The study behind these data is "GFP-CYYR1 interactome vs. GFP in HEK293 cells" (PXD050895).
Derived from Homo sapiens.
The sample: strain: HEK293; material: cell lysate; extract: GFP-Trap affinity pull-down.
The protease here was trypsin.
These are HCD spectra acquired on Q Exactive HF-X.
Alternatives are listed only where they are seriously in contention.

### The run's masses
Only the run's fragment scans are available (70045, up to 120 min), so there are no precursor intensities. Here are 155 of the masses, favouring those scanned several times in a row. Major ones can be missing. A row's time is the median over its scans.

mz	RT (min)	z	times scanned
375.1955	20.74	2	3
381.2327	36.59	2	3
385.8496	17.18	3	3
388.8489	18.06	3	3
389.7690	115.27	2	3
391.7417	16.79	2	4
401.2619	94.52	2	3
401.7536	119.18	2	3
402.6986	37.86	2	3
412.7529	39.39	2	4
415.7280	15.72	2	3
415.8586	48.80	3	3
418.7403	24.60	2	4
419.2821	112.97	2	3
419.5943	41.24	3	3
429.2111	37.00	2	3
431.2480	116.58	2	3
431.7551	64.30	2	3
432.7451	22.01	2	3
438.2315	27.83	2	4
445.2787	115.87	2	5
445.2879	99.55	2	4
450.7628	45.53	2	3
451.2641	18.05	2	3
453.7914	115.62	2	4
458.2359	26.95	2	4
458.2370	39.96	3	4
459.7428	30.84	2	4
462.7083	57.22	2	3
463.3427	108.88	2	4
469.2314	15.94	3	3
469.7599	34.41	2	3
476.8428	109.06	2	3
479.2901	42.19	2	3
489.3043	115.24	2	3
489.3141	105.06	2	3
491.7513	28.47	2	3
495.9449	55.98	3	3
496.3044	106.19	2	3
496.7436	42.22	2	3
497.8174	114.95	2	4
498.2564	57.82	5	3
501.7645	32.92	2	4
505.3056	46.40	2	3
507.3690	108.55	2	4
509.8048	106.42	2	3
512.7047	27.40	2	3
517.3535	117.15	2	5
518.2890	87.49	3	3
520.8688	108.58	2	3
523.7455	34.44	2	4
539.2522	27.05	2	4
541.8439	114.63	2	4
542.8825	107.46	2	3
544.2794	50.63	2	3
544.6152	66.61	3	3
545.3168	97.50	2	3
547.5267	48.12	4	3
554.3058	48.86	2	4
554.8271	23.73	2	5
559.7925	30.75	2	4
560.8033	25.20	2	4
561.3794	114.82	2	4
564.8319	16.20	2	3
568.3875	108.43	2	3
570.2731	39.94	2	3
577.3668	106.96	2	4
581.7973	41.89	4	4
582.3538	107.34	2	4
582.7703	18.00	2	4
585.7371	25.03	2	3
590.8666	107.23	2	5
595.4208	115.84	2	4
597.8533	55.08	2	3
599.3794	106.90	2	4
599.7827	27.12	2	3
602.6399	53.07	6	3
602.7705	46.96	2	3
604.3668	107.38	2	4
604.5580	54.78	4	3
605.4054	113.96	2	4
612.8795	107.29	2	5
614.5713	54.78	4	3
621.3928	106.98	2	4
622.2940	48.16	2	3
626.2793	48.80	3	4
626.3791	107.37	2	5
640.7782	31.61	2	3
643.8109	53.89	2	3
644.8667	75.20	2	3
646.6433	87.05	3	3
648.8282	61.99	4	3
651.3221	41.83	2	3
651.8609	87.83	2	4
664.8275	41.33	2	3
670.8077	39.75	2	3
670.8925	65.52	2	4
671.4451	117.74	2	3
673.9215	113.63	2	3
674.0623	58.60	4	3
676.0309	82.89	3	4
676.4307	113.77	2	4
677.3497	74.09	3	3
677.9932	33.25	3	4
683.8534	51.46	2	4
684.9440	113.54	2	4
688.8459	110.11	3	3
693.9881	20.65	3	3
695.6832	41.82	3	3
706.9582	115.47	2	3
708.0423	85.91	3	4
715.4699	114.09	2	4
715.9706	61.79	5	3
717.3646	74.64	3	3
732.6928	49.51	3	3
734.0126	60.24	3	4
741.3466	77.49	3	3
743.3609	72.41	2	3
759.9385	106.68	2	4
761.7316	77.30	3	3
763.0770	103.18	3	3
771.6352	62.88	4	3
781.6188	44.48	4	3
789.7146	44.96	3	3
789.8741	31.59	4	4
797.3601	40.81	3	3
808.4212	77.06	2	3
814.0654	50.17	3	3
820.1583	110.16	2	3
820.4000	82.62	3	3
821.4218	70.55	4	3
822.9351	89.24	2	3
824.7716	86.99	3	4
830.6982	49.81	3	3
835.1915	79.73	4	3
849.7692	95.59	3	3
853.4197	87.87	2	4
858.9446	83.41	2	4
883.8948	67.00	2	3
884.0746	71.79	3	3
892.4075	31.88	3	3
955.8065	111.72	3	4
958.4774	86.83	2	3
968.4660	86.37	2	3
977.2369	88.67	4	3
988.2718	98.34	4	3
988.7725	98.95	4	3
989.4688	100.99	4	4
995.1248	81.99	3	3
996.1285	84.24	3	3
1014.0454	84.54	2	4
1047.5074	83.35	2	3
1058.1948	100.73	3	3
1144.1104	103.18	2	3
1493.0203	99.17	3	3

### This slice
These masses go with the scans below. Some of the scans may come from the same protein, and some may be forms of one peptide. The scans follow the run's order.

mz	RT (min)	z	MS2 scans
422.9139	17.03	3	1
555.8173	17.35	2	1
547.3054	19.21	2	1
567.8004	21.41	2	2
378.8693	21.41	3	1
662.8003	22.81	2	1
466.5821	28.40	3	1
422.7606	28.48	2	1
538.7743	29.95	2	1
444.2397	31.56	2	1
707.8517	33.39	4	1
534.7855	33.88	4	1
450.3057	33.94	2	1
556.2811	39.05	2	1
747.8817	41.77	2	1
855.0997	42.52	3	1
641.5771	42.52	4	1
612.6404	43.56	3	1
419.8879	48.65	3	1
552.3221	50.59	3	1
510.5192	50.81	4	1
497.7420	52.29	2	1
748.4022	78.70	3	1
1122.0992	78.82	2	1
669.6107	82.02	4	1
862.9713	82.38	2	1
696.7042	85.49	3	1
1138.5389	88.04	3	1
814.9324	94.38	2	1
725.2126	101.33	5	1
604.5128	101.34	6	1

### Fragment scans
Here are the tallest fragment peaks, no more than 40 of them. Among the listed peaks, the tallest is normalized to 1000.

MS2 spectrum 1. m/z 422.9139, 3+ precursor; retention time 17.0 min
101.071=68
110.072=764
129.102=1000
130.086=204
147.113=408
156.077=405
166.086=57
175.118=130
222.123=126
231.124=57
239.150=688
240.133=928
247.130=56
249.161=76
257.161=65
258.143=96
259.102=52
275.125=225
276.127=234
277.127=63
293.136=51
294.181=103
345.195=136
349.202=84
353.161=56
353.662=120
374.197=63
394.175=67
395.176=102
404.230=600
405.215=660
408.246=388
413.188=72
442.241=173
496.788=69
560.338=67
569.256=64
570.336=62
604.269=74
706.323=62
Interpreted peaks: immonium Q 101.071 | immonium H 110.072 | y1-H2O+ 129.102 | y1-NH3+ 130.086 | y1+ 147.113 | y2-H2O+ 257.161 | y2-NH3+ 258.143 | b6-H2O++ 345.195 | y6++ 349.202 | b4+ 442.241 | b9++ 496.788 | y5+ 560.338 | b5+ 570.336
Candidates, best first:
* RLGDKHATLQK 99%
Source protein: Transcription intermediary factor 1-beta (TRIM28, Q13263)

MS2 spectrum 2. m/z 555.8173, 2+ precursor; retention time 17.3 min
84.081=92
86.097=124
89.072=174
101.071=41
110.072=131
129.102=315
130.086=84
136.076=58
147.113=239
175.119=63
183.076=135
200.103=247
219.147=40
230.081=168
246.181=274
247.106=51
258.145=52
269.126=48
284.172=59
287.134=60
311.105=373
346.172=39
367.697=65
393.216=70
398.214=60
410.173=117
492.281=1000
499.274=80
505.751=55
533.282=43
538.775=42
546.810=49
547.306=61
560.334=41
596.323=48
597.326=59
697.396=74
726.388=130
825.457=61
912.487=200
Interpreted peaks: immonium K-NH3 84.081 | immonium L/I 86.097 | immonium Q 101.071 | immonium H 110.072 | y1-H2O+ 129.102 | y1-NH3+ 130.086 | y1+ 147.113 | a3+ 258.145 | y9++ 499.274 | b5-H2O+ 533.282 | precursor-H2O++ 546.810 | precursor-NH3++ 547.306 | y5+ 560.334 | y6+ 697.396
Candidates, best first:
* LGDKHATLQK 90%
Source protein: Transcription intermediary factor 1-beta (TRIM28, Q13263)

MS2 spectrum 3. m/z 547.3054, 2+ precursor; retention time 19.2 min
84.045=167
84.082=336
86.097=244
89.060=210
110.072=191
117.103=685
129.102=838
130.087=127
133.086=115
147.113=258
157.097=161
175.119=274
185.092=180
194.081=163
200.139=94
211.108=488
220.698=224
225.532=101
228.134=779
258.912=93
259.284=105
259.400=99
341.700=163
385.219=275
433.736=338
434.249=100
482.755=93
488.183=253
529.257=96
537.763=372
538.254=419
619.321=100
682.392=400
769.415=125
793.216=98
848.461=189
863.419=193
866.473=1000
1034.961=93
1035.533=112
Interpreted peaks: immonium Q-NH3 84.045 | immonium K-NH3 84.082 | immonium H 110.072 | y1-H2O+ 129.102 | y1-NH3+ 130.087 | y1+ 147.113 | int. PS-CO 157.097 | int. PS 185.092 | a2+ 200.139 | b2-NH3+ 211.108 | b2+ 228.134 | y6++ 341.700 | y3+ 385.219 | y8++ 433.736 | int. PSPTVH 619.321 | y6+ 682.392 | y7+ 769.415 | y8-H2O+ 848.461 | y8+ 866.473
Candidates, best first:
* VQPSPTVHTK 85%
* other 15%
Source protein: Mitotic checkpoint serine/threonine-protein kinase BUB1 (BUB1, O43683)

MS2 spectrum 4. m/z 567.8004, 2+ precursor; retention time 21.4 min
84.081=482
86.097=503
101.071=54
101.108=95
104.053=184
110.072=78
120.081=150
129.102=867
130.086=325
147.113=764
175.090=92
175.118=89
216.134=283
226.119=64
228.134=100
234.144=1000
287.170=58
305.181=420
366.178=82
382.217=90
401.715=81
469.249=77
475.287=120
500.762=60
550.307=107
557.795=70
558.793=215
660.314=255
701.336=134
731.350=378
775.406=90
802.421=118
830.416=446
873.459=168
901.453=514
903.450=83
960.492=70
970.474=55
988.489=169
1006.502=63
Interpreted peaks: immonium K-NH3 84.081 | immonium K 101.108 | immonium M 104.053 | y1-H2O+ 129.102 | y1-NH3+ 130.086 | y1+ 147.113 | a2+ 175.090 | y2-H2O+ 216.134 | y2+ 234.144 | y3-H2O+ 287.170 | y3+ 305.181 | b7++ 366.178 | y5+ 475.287 | precursor-H2O++ 558.793 | b6+ 660.314 | b7+ 731.350 | a8+ 802.421 | b8+ 830.416 | a9+ 873.459 | b9+ 901.453 | a10+ 960.492 | b10-H2O+ 970.474 | b10+ 988.489
Candidates, best first:
* MASRVDAVASK 99%
Source protein: Charged multivesicular body protein 1a (CHMP1A, Q9HD42)

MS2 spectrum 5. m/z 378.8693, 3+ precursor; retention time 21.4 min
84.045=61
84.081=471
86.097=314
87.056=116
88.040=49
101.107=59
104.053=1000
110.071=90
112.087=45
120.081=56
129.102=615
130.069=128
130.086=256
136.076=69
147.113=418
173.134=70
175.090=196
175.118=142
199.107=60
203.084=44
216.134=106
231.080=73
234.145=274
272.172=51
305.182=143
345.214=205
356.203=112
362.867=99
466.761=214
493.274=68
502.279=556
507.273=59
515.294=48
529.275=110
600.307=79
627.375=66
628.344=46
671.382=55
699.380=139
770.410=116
The same neutral mass as scan 4, in a different charge state and at about the same time. The peaks in common include scan 4's y1+, y2+ and y3+.
Interpreted peaks: immonium K-NH3 84.081 | immonium D 88.040 | immonium K 101.107 | immonium M 104.053 | immonium R-NH3 112.087 | y1-H2O+ 129.102 | y1-NH3+ 130.086 | y1+ 147.113 | a2+ 175.090 | b2+ 203.084 | y2-H2O+ 216.134 | y2+ 234.145 | y3+ 305.182 | y9++ 466.761 | y10-H2O++ 493.274 | y10++ 502.279
Candidates, best first:
* MASRVDAVASK 99%
Source protein: Charged multivesicular body protein 1a (CHMP1A, Q9HD42)

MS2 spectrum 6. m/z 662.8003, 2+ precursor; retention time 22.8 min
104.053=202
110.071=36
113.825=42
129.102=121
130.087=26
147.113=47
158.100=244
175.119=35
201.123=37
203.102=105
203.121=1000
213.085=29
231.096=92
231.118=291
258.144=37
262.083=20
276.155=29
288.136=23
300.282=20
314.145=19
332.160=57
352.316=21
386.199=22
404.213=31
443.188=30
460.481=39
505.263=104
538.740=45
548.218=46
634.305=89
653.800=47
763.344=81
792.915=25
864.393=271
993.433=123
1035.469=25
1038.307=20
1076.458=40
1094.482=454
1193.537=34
Interpreted peaks: immonium M 104.053 | y1-H2O+ 129.102 | y1-NH3+ 130.087 | y1+ 147.113 | int. VT 201.123 | int. TE-CO 203.102 | a2+ 203.121 | int. TE-H2O 213.085 | int. TE 231.096 | b2+ 231.118 | y2-H2O+ 258.144 | y2+ 276.155 | b3+ 332.160 | y3-H2O+ 386.199 | y3+ 404.213 | y4+ 505.263 | y9-H2O++ 538.740 | y5+ 634.305 | precursor-H2O++ 653.800 | y6+ 763.344 | y7+ 864.393 | y8+ 993.433 | y9-H2O+ 1076.458 | y9+ 1094.482 | y10+ 1193.537
Candidates, best first:
* MVTETEETQEK 99%
Source protein: Splicing regulator SDE2 (SDE2, Q6IQ49)

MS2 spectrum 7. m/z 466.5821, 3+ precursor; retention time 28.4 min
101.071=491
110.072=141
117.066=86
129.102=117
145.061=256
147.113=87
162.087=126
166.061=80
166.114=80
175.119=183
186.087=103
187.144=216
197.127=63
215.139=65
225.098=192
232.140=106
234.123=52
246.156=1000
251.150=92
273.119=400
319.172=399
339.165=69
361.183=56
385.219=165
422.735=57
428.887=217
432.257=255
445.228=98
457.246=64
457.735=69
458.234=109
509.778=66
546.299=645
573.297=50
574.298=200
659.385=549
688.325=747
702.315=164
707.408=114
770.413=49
Interpreted peaks: immonium Q 101.071 | immonium H 110.072 | y2++ 166.114 | y1+ 175.119 | b2+ 251.150 | y10+++ 428.887 | y8++ 509.778 | y5-NH3+ 688.325
Candidates, best first:
* LHELTVMQDRR 98%
Source protein: Kinesin-1 heavy chain (KIF5B, P33176)
Likely co-fragmented peptide: SGQLNLSGR (2+), giving b2+ 145.061 | y2+ 232.140 | b3+ 273.119 | y3+ 319.172 | y4+ 432.257 | y5+ 546.299 | y6+ 659.385

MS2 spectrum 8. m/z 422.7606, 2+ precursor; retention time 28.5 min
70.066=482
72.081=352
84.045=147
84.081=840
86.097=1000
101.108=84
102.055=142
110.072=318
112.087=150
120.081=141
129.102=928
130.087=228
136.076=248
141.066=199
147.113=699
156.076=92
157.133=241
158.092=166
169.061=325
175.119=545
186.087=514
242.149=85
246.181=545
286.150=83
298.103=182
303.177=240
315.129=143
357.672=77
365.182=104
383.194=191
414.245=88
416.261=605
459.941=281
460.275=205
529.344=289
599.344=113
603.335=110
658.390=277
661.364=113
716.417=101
Interpreted peaks: immonium V 72.081 | immonium E-H2O 84.045 | immonium K-NH3 84.081 | immonium L/I 86.097 | a1+ 101.108 | immonium E 102.055 | y1-H2O+ 129.102 | y1-NH3+ 130.087 | y1+ 147.113 | y2+ 246.181 | precursor-NH3++ 414.245 | b5+ 599.344 | y5+ 603.335 | y6+ 716.417
Candidates, best first:
* KIELDVK 90%
Source protein: BAR/IMD domain-containing adapter protein 2-like 1 (BAIAP2L1, Q9UHR4)

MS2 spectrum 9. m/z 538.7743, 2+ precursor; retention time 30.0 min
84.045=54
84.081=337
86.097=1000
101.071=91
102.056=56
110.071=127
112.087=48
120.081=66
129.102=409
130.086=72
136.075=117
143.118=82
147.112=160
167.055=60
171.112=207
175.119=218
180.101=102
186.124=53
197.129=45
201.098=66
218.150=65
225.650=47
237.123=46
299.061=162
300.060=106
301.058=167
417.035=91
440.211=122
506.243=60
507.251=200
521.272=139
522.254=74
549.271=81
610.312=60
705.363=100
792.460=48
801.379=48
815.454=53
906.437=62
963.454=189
Interpreted peaks: immonium E-H2O 84.045 | immonium K-NH3 84.081 | immonium L/I 86.097 | immonium E 102.056 | y1-H2O+ 129.102 | y1-NH3+ 130.086 | a2+ 143.118 | y1+ 147.112 | b2+ 171.112 | y2+ 218.150 | y5+ 549.271 | y7+ 705.363 | y9+ 906.437 | y10+ 963.454
Candidates, best first:
* IGSNGVEMAAK 99%
Source protein: Splicing regulator SDE2 (SDE2, Q6IQ49)

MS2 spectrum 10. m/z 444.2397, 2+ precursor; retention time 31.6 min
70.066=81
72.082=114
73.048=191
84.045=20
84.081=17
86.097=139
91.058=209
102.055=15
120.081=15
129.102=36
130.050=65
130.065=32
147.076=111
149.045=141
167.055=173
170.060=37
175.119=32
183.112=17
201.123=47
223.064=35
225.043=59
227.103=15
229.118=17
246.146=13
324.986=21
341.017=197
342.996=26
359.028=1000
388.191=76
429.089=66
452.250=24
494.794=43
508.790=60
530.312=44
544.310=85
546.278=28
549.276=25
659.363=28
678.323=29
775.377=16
Interpreted peaks: immonium V 72.082 | immonium E-H2O 84.045 | immonium L/I 86.097 | a1+ 102.055 | immonium F 120.081 | y1+ 175.119 | a2+ 201.123 | b2+ 229.118 | y4+ 546.278 | y5+ 659.363
Candidates, best first:
* EVLSFHR 90%
Source protein: Uncharacterized protein CXorf38 (CXorf38, Q8TB03)

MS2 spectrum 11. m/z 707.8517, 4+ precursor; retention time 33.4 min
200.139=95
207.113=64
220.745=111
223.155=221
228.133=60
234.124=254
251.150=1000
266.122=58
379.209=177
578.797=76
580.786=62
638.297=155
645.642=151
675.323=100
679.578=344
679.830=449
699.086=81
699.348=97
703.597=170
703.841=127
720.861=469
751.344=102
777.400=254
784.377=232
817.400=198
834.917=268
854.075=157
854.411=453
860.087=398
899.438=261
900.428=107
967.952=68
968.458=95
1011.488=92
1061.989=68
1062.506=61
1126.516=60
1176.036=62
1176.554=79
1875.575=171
Interpreted peaks: int. QV-CO 200.139 | a2+ 223.155 | int. QV 228.133 | b2+ 251.150 | int. HQ 266.122 | b3+ 379.209 | b10++ 580.786 | b11++ 638.297 | y17+++ 645.642 | y24++++ 679.578 | y24++++ M+1 679.830 | precursor-NH3++++ 703.597 | precursor-NH3++++ M+1 703.841 | y13++ 720.861 | y20+++ 751.344 | y14++ 777.400 | y21+++ 784.377 | y22+++ 817.400 | y15++ 834.917 | y23+++ 860.087 | y16++ 899.438 | y17++ 967.952 | y17++ M+1 968.458 | y18++ 1011.488 | y19++ 1061.989 | y20++ 1126.516
Candidates, best first:
* LHQVVETSHEDLPASQERSEVNPAR 90%
Source protein: Mitotic checkpoint serine/threonine-protein kinase BUB1 (BUB1, O43683)

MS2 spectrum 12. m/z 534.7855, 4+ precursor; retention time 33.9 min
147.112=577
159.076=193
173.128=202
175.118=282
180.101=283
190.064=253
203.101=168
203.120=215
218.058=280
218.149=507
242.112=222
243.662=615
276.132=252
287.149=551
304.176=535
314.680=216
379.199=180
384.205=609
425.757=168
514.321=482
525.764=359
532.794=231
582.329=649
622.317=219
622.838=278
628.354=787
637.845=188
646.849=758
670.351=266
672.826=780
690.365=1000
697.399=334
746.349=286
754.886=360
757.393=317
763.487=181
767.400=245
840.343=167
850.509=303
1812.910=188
Interpreted peaks: y1+ 147.112 | y2+ 218.149 | b2-NH3+ 287.149 | b2+ 304.176 | b5++ 314.680 | b6++ 379.199 | b3-NH3+ 384.205 | y9++ 532.794 | y10++ 582.329 | b5+ 628.354 | y11-H2O++ 637.845 | y11++ 646.849 | y12++ 690.365 | y13++ 754.886 | b6+ 757.393
Candidates, best first:
* FRPLNESEVNRGDKYIAK 99%
Source protein: Kinesin-1 heavy chain (KIF5B, P33176)

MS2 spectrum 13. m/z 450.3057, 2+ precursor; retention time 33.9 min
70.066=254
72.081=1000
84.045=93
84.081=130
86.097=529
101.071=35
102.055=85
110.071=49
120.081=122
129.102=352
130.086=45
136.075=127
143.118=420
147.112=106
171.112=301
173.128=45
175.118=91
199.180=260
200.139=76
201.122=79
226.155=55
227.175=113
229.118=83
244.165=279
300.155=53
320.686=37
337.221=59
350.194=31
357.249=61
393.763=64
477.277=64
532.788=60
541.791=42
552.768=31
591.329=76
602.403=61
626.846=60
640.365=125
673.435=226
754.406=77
Interpreted peaks: immonium E-H2O 84.045 | immonium K-NH3 84.081 | immonium L/I 86.097 | immonium E 102.055 | y1-H2O+ 129.102 | y1-NH3+ 130.086 | y1+ 147.112 | a2+ 199.180 | b2+ 227.175 | y5++ 337.221 | y6++ 393.763 | y5+ 673.435
Candidates, best first:
* IIELKRK 55%
* other 45%

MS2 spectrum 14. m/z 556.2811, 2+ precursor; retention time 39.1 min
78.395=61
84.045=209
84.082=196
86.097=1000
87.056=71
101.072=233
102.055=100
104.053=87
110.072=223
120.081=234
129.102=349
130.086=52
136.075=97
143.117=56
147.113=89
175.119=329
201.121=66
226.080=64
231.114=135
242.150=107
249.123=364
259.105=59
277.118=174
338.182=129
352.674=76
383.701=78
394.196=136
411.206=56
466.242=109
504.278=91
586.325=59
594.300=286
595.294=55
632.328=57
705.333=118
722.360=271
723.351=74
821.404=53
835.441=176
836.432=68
Interpreted peaks: immonium E-H2O 84.045 | immonium L/I 86.097 | immonium Q 101.072 | a1+ 102.055 | immonium F 120.081 | immonium Y 136.075 | y1+ 175.119 | int. LQ 242.150 | a2+ 249.123 | b2-H2O+ 259.105 | b2+ 277.118 | y2+ 338.182 | y3+ 466.242 | y4+ 594.300 | y5-NH3+ 705.333 | y5+ 722.360 | y6+ 835.441
Candidates, best first:
* EFLQQQYR 99%
Source protein: Mitotic checkpoint serine/threonine-protein kinase BUB1 (BUB1, O43683)

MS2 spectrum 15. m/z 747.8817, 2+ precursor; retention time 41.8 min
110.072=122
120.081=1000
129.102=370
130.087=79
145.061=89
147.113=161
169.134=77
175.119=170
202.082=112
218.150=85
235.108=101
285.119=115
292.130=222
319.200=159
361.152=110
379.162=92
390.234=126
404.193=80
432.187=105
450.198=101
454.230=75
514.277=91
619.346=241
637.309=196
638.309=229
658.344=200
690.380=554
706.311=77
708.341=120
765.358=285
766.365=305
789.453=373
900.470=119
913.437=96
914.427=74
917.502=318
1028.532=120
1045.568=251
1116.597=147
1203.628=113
Interpreted peaks: immonium F 120.081 | y1-H2O+ 129.102 | y1-NH3+ 130.087 | b2+ 145.061 | y1+ 147.113 | y2+ 218.150 | int. FS 235.108 | b3+ 292.130 | y3+ 319.200 | b4-H2O+ 361.152 | b4+ 379.162 | y4+ 390.234 | b5-H2O+ 432.187 | b5+ 450.198 | y10-H2O++ 514.277 | y6+ 619.346 | y7+ 690.380 | b7+ 706.311 | y8+ 789.453 | y9-NH3+ 900.470 | y9+ 917.502 | y10-NH3+ 1028.532 | y10+ 1045.568 | y11+ 1116.597 | y12+ 1203.628
Candidates, best first:
* SGFSAQQVATQATAK 99%
Source protein: Aryl hydrocarbon receptor nuclear translocator (ARNT, P27540)

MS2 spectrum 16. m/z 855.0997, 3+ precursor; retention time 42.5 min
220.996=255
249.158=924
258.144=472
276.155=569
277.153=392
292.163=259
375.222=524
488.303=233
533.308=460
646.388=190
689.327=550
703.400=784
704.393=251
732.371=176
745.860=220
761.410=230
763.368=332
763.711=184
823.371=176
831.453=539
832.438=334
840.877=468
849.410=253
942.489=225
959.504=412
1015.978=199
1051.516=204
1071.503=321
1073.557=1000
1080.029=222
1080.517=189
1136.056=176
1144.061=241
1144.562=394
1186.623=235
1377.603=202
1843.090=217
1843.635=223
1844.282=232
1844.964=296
Interpreted peaks: a2+ 249.158 | y2-H2O+ 258.144 | y2+ 276.155 | b2+ 277.153 | int. YK 292.163 | y3+ 375.222 | y4+ 488.303 | b4+ 533.308 | b5+ 646.388 | b11++ 689.327 | y6+ 703.400 | b12++ 745.860 | b6+ 761.410 | y7+ 831.453 | precursor-NH3+++ 849.410 | y8-NH3+ 942.489 | y8+ 959.504 | y17++ 1015.978 | y18-NH3++ 1071.503 | y9+ 1073.557 | y18++ 1080.029 | b19-NH3++ 1136.056 | y19++ 1144.061 | b19++ 1144.562 | y10+ 1186.623
Candidates, best first:
* LYKQLDDKDEEINQQSQLVEK 99%
Source protein: Kinesin-1 heavy chain (KIF5B, P33176)

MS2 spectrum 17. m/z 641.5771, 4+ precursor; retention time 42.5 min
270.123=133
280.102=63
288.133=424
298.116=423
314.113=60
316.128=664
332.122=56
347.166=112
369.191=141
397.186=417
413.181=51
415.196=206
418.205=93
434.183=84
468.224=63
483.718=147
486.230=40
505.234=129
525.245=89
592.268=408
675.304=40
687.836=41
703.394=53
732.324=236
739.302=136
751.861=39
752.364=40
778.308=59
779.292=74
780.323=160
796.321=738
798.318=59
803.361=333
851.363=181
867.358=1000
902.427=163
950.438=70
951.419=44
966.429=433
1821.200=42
Interpreted peaks: y6+ 703.394 | y16-H2O++ 950.438
Candidates, best first:
* LYKQLDDKDEEINQQSQLVEK 60%
* other 40%
Source protein: Kinesin-1 heavy chain (KIF5B, P33176), if the peptide is right

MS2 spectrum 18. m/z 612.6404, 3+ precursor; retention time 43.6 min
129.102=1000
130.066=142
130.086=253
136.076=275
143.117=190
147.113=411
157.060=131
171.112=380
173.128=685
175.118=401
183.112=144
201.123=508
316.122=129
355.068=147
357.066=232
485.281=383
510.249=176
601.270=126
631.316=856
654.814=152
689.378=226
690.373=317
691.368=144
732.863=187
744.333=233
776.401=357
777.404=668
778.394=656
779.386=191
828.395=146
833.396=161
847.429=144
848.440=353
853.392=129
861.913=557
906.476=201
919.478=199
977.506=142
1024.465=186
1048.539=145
Against scan 9, this peptide measures about 759.37 Da heavier. The peaks in common include scan 9's b2+. Moved by the same mass: that scan's y1+ to 906.476 (y8+ here), y2+ to 977.506 (y9+ here).
Interpreted peaks: a2+ 143.117 | b2+ 171.112 | y1+ 175.118 | int. GSNG 316.122 | y6+ 631.316 | y12++ 654.814 | y14++ 732.863 | y7+ 778.394 | y16++ 833.396 | y17-NH3++ 853.392 | y17++ 861.913 | y8+ 906.476 | y9+ 977.506 | y10+ 1048.539
Candidates, best first:
* IGSNGVEMAAKFPSGSQR 99%
Source protein: Splicing regulator SDE2 (SDE2, Q6IQ49)

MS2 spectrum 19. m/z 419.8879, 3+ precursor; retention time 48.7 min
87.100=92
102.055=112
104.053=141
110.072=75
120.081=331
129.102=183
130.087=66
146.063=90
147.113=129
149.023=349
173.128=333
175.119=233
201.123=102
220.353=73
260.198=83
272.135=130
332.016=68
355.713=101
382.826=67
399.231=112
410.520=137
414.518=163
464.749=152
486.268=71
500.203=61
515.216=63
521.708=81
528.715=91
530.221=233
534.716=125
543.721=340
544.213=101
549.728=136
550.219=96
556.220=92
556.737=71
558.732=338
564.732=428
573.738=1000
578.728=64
Interpreted peaks: a1+ 102.055 | immonium M 104.053 | immonium H 110.072 | y1-H2O+ 129.102 | y1-NH3+ 130.087 | y1+ 147.113 | y2+ 260.198 | y6++ 355.713 | y7++ 399.231 | y8++ 464.749
Candidates, best first:
* ESLMSHAIELK 99%
Source protein: Phospholipase A-2-activating protein (PLAA, Q9Y263)

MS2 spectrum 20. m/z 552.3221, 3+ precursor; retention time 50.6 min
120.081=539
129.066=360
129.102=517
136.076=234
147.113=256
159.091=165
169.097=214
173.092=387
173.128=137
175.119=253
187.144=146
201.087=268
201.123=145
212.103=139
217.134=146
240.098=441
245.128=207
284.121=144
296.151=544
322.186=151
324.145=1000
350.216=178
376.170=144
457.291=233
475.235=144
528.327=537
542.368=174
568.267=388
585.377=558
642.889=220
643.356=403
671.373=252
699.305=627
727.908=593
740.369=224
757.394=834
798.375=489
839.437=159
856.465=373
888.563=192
Interpreted peaks: immonium F 120.081 | y1-H2O+ 129.102 | y1+ 147.113 | b2-H2O+ 240.098 | y5+ 542.368 | y11++ 585.377 | y12++ 642.889 | y8+ 888.563
Candidates, best first:
* EQIDPALFAKPLKGK 90%
Source protein: Splicing regulator SDE2 (SDE2, Q6IQ49)
Likely co-fragmented peptide: HWPFMVVNDAGRPK (3+), giving b2+ 324.145 | y4+ 457.291 | y5+ 528.327 | b4+ 568.267 | y6+ 643.356 | b5+ 699.305 | y7+ 757.394 | b6+ 798.375 | y8+ 856.465

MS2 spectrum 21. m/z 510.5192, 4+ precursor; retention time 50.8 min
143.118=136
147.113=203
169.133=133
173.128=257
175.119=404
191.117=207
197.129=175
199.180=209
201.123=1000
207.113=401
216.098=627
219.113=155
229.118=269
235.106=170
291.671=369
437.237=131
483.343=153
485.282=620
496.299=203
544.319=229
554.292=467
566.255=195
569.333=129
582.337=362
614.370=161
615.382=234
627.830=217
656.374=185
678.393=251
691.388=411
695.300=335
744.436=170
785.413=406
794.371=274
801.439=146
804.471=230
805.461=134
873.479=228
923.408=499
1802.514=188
Interpreted peaks: y1+ 147.113 | a2+ 199.180 | y7++ 437.237 | y4-NH3+ 485.282 | y9++ 554.292 | b5+ 569.333 | y10++ 627.830 | b6+ 656.374 | y6+ 744.436 | b7+ 785.413 | y7+ 873.479
Candidates, best first:
* LIRGESEFSFEELRAQK 99%
Source protein: Mitotic checkpoint serine/threonine-protein kinase BUB1 (BUB1, O43683)

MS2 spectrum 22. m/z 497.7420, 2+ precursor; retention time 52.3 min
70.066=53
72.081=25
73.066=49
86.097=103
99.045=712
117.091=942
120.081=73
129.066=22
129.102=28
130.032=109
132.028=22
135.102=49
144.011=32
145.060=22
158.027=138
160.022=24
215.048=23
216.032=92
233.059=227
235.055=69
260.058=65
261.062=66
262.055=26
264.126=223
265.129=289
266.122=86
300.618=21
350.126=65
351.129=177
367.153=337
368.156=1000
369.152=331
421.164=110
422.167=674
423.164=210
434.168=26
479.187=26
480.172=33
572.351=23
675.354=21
Interpreted peaks: immonium V 72.081 | immonium L/I 86.097 | immonium F 120.081 | a2+ 145.060 | y5+ 572.351 | y6+ 675.354
Candidates, best first:
* GDFCIQVGR 90%
Source protein: Nucleoside diphosphate kinase B (NME2, P22392) (or a close relative)

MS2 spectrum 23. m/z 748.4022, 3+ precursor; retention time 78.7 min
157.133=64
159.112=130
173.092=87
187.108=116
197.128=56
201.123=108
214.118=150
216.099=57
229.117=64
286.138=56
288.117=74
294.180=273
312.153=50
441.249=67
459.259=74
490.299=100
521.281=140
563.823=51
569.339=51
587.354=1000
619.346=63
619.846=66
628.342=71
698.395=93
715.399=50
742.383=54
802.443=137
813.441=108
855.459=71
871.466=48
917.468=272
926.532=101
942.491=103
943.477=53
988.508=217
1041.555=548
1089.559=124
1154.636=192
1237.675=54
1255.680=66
Interpreted peaks: a2+ 159.112 | int. TA 173.092 | b2+ 187.108 | y3++ 197.128 | int. SL 201.123 | int. SQ 216.099 | int. LD 229.117 | int. TAD 288.117 | y2+ 294.180 | int. PPVF 441.249 | y4+ 490.299 | b9++ 521.281 | y5+ 587.354 | b11-H2O++ 619.346 | b11-H2O++ M+1 619.846 | b11++ 628.342 | y6-NH3+ 698.395 | y7+ 802.443 | b7+ 813.441 | y8+ 917.468 | b8+ 926.532 | y9+ 988.508 | b9+ 1041.555 | y10+ 1089.559 | b10+ 1154.636 | b11-H2O+ 1237.675 | b11+ 1255.680
Candidates, best first:
* VSLERLDLDLTADSQPPVFK 99%
Source protein: Transcription intermediary factor 1-beta (TRIM28, Q13263)

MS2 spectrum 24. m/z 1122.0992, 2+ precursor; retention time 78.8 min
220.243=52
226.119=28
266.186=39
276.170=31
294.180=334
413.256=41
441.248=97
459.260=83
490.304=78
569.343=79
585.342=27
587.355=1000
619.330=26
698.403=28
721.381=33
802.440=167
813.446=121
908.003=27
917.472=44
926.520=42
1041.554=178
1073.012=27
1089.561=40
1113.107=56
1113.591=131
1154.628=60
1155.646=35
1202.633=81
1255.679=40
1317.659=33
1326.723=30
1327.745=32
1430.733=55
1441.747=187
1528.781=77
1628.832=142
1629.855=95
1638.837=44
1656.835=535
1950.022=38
Same neutral mass as scan 23, at another charge and at about the same time. Shared peaks include that scan's b10+, b11+, y2+, y4+, y5+, y7+, y8+ and y10+.
Interpreted peaks: int. QP 226.119 | y2-H2O+ 276.170 | y2+ 294.180 | int. PPVF 441.248 | y4+ 490.304 | b5+ 585.342 | y5+ 587.355 | b13++ 721.381 | y7+ 802.440 | b7+ 813.446 | y16++ 908.003 | y8+ 917.472 | b8+ 926.520 | b9+ 1041.554 | y10+ 1089.561 | precursor-H2O++ 1113.107 | precursor-NH3++ 1113.591 | b10+ 1154.628 | y11+ 1202.633 | b11+ 1255.679 | y12+ 1317.659 | b12+ 1326.723 | y13+ 1430.733 | b13+ 1441.747 | b14+ 1528.781 | b15-H2O+ 1638.837 | b15+ 1656.835 | b18+ 1950.022
Candidates, best first:
* VSLERLDLDLTADSQPPVFK 99%
Source protein: Transcription intermediary factor 1-beta (TRIM28, Q13263)

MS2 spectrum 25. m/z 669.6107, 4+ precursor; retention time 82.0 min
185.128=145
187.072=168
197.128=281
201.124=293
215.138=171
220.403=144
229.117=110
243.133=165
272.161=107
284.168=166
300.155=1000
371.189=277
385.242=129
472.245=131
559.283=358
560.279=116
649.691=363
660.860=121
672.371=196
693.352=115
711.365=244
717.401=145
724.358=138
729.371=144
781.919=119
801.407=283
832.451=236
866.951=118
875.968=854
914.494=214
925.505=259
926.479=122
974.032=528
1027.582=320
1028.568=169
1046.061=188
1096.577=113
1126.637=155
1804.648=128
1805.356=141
Interpreted peaks: int. IA 185.128 | int. GE 187.072 | int. PV 197.128 | int. IS 201.124 | int. EI-CO 215.138 | int. EI 243.133 | a3+ 272.161 | y2+ 284.168 | b3+ 300.155 | int. GEIA 371.189 | y4+ 472.245 | y5+ 559.283 | y18+++ 649.691 | y12++ 660.860 | y6+ 672.371 | b8-H2O+ 711.365 | y13++ 717.401 | b8+ 729.371 | y14++ 781.919 | y7+ 801.407 | y15++ 832.451 | y16-H2O++ 866.951 | y16++ 875.968 | y8+ 914.494 | b10+ 925.505 | y18++ 974.032 | y9+ 1027.582 | y20++ 1046.061 | y21++ 1096.577 | y10+ 1126.637
Candidates, best first:
* IGEIATGSPVSTELGHVLIEISSTHK 99%
Source protein: BAR/IMD domain-containing adapter protein 2-like 1 (BAIAP2L1, Q9UHR4)

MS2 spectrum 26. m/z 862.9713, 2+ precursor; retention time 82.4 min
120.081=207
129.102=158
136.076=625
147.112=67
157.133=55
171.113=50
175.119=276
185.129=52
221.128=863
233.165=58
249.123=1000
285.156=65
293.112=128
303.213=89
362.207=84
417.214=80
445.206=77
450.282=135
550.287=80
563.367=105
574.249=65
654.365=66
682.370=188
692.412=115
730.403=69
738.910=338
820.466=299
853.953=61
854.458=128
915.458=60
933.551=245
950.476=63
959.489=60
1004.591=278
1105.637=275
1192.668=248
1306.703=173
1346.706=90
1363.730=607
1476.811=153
Interpreted peaks: y1+ 175.119 | y14++ 730.403 | precursor-H2O++ 853.953 | precursor-NH3++ 854.458 | b10+ 1105.637 | b11+ 1192.668
Candidates, best first:
* KHNVELGITISSPSSR 90%
Source protein: Glutamate receptor-interacting protein 1 (GRIP1, Q9Y3R0)

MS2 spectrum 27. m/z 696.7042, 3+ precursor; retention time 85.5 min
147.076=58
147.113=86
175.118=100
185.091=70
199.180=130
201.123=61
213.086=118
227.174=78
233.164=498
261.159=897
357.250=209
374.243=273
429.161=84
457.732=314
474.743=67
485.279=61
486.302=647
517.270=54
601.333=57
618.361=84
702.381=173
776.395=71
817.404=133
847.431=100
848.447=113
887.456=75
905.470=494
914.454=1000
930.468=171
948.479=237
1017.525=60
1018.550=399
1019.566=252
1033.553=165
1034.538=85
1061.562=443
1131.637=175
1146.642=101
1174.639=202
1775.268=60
Interpreted peaks: y1+ 175.118 | int. PD-CO 185.091 | int. LL-CO 199.180 | int. PD 213.086 | int. LL 227.174 | int. PDTD 429.161 | y8++ 457.732 | b8++ 474.743 | y4+ 486.302 | y5+ 601.333 | y6+ 702.381 | y7+ 817.404 | b7+ 847.431 | y8+ 914.454 | b8-H2O+ 930.468 | b8+ 948.479 | b9+ 1061.562 | b10+ 1174.639
Candidates, best first:
* DVLRESFTLLPDTDPLTR 99%
Source protein: Junction-mediating and -regulatory protein (JMY, Q8N9B5)
Likely co-fragmented peptide: LFILGTEGGFPLK (2+), giving y1+ 147.113 | b2+ 261.159 | y3+ 357.250 | b3+ 374.243 | y6+ 618.361 | y8+ 848.447 | y9+ 905.470 | y10+ 1018.550 | y11+ 1131.637

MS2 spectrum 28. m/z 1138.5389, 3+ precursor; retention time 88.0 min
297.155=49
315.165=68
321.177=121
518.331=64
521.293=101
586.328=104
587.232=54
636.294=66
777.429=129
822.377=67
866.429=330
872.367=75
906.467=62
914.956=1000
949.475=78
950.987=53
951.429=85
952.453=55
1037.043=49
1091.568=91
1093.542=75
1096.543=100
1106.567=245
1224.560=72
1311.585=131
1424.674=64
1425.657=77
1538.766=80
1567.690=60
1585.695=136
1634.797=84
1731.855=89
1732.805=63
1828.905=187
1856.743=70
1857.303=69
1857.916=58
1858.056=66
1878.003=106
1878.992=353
Interpreted peaks: int. QPA 297.155 | int. PPPIL 518.331 | int. PASDTD 587.232 | y6+ 636.294 | y7+ 822.377 | y16++ 866.429 | y17++ 914.956 | y11+ 1224.560 | y12+ 1311.585 | y13+ 1424.674 | b17-H2O+ 1567.690 | b17+ 1585.695 | y15+ 1634.797 | y16+ 1731.855 | y17+ 1828.905
Candidates, best first:
* GQPASDTDGLDSVEAAAPPPILSSSVEWSTSGER 90%
Source protein: eIF-2-alpha kinase GCN2 (EIF2AK4, Q9P2K8)

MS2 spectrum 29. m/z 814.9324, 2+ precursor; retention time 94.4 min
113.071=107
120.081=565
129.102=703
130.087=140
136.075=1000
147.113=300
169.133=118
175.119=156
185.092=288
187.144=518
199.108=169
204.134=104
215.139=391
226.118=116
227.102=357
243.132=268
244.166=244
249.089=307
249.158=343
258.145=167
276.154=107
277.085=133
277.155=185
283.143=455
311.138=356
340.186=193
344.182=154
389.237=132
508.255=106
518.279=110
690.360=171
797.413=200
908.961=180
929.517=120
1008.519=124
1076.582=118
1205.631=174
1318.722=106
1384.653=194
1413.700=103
Interpreted peaks: immonium F 120.081 | y1-H2O+ 129.102 | y1-NH3+ 130.087 | immonium Y 136.075 | y1+ 147.113 | y2+ 204.134 | a2+ 283.143 | b2+ 311.138 | y8+ 929.517 | y9+ 1076.582 | y10+ 1205.631 | y11+ 1318.722
Candidates, best first:
* YFIEFEELQLLGK 99%
Source protein: eIF-2-alpha kinase GCN2 (EIF2AK4, Q9P2K8)

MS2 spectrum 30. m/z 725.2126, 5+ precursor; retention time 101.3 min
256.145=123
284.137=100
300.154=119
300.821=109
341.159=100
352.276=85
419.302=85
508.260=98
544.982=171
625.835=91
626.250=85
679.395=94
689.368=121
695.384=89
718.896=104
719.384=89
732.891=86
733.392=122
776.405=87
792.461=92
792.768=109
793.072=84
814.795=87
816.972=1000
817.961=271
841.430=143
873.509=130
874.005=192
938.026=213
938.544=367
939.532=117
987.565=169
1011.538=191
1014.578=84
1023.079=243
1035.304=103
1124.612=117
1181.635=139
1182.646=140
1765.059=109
Interpreted peaks: int. PW 284.137 | int. AVE 300.154 | int. GPW 341.159 | b5-H2O+ 508.260 | y14+++ 544.982 | b14++ 732.891 | b14++ M+1 733.392 | y14++ 816.972 | b8+ 841.430 | y15++ 873.509 | y15++ M+1 874.005 | y16++ 938.026 | y8+ 938.544 | y17++ 987.565 | b10+ 1011.538 | y18-NH3++ 1014.578 | y18++ 1023.079 | b11+ 1124.612 | b12+ 1181.635 | b12+ M+1 1182.646
Candidates, best first:
* FGLAHLMALGLGPWLAVEIPDLIQKGVIQHKEK 90%
Source protein: Ubiquitin-fold modifier-conjugating enzyme 1 (UFC1, Q9Y3C8)

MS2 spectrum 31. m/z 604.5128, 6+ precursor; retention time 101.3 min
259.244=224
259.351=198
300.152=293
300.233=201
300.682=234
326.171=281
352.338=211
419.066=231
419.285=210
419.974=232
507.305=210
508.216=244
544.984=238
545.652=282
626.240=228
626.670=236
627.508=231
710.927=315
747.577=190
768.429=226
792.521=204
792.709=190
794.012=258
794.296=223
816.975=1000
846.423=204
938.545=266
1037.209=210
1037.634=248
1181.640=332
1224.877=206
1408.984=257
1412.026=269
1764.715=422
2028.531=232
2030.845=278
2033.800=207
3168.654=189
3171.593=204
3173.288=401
Same neutral mass as scan 30, at another charge and at about the same time. Shared peaks include scan 30's b12+, y8+, y14++ and y14+++.
Interpreted peaks: int. AVE 300.152 | int. IPD 326.171 | int. IQHK 507.305 | y14+++ 544.984 | y12++ 710.927 | y14++ 816.975 | y8+ 938.545 | b12+ 1181.640
Candidates, best first:
* FGLAHLMALGLGPWLAVEIPDLIQKGVIQHKEK 60%
* other 40%
Source protein: Ubiquitin-fold modifier-conjugating enzyme 1 (UFC1, Q9Y3C8), if the peptide is right

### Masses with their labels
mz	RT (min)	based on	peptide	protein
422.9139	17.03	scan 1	RLGDKHATLQK	TRIM28
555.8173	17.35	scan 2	LGDKHATLQK	TRIM28
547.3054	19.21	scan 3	VQPSPTVHTK	BUB1
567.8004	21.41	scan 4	MASRVDAVASK	CHMP1A
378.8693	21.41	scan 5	MASRVDAVASK	CHMP1A
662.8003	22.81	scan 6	MVTETEETQEK	SDE2
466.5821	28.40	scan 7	LHELTVMQDRR	KIF5B
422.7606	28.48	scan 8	KIELDVK	BAIAP2L1
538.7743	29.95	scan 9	IGSNGVEMAAK	SDE2
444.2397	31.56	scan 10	EVLSFHR	CXorf38
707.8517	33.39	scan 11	LHQVVETSHEDLPASQERSEVNPAR	BUB1
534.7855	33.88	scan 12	FRPLNESEVNRGDKYIAK	KIF5B
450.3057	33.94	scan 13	IIELKRK (uncertain)	-
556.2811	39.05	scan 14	EFLQQQYR	BUB1
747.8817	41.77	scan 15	SGFSAQQVATQATAK	ARNT
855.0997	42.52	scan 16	LYKQLDDKDEEINQQSQLVEK	KIF5B
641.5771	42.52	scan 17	LYKQLDDKDEEINQQSQLVEK (uncertain)	KIF5B, if the peptide is right
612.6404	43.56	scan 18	IGSNGVEMAAKFPSGSQR	SDE2
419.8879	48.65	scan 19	ESLMSHAIELK	PLAA
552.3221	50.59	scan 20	EQIDPALFAKPLKGK	SDE2
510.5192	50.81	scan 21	LIRGESEFSFEELRAQK	BUB1
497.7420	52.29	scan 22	GDFCIQVGR	NME2 (or a close relative)
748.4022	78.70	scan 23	VSLERLDLDLTADSQPPVFK	TRIM28
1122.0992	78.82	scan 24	VSLERLDLDLTADSQPPVFK	TRIM28
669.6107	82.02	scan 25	IGEIATGSPVSTELGHVLIEISSTHK	BAIAP2L1
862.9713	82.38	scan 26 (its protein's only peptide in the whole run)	KHNVELGITISSPSSR	GRIP1 (rests on one peptide)
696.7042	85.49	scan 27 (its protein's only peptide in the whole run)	DVLRESFTLLPDTDPLTR	JMY (rests on one peptide)
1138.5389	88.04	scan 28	GQPASDTDGLDSVEAAAPPPILSSSVEWSTSGER	EIF2AK4
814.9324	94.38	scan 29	YFIEFEELQLLGK	EIF2AK4
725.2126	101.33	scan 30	FGLAHLMALGLGPWLAVEIPDLIQKGVIQHKEK	UFC1
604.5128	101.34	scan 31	FGLAHLMALGLGPWLAVEIPDLIQKGVIQHKEK (uncertain)	UFC1, if the peptide is right

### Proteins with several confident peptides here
- Scans 1, 2, 23 and 24: 3 peptides of Transcription intermediary factor 1-beta (TRIM28, Q13263). These scans cover residues 262-272 and 488-507 of its 835 residues.
- Scans 3, 11, 14 and 21: 4 peptides of Mitotic checkpoint serine/threonine-protein kinase BUB1 (BUB1, O43683). These scans cover residues 134-141, 242-258, 300-324 and 456-465 of its 1085 residues.
- Scans 6, 9, 18 and 20: 4 peptides of Splicing regulator SDE2 (SDE2, Q6IQ49). These scans cover residues 251-268, 312-322 and 435-449 of its 451 residues.
- Scans 7, 12 and 16: 3 peptides of Kinesin-1 heavy chain (KIF5B, P33176). These scans cover residues 15-32, 428-448 and 765-775 of its 963 residues. Scan 17 may belong here too.
- Scans 8 and 25: 2 peptides of BAR/IMD domain-containing adapter protein 2-like 1 (BAIAP2L1, Q9UHR4). These scans cover residues 58-83 and 107-113 of its 511 residues.
- Scans 28 and 29: 2 peptides of eIF-2-alpha kinase GCN2 (EIF2AK4, Q9P2K8). These scans cover residues 586-598 and 684-717 of its 1649 residues.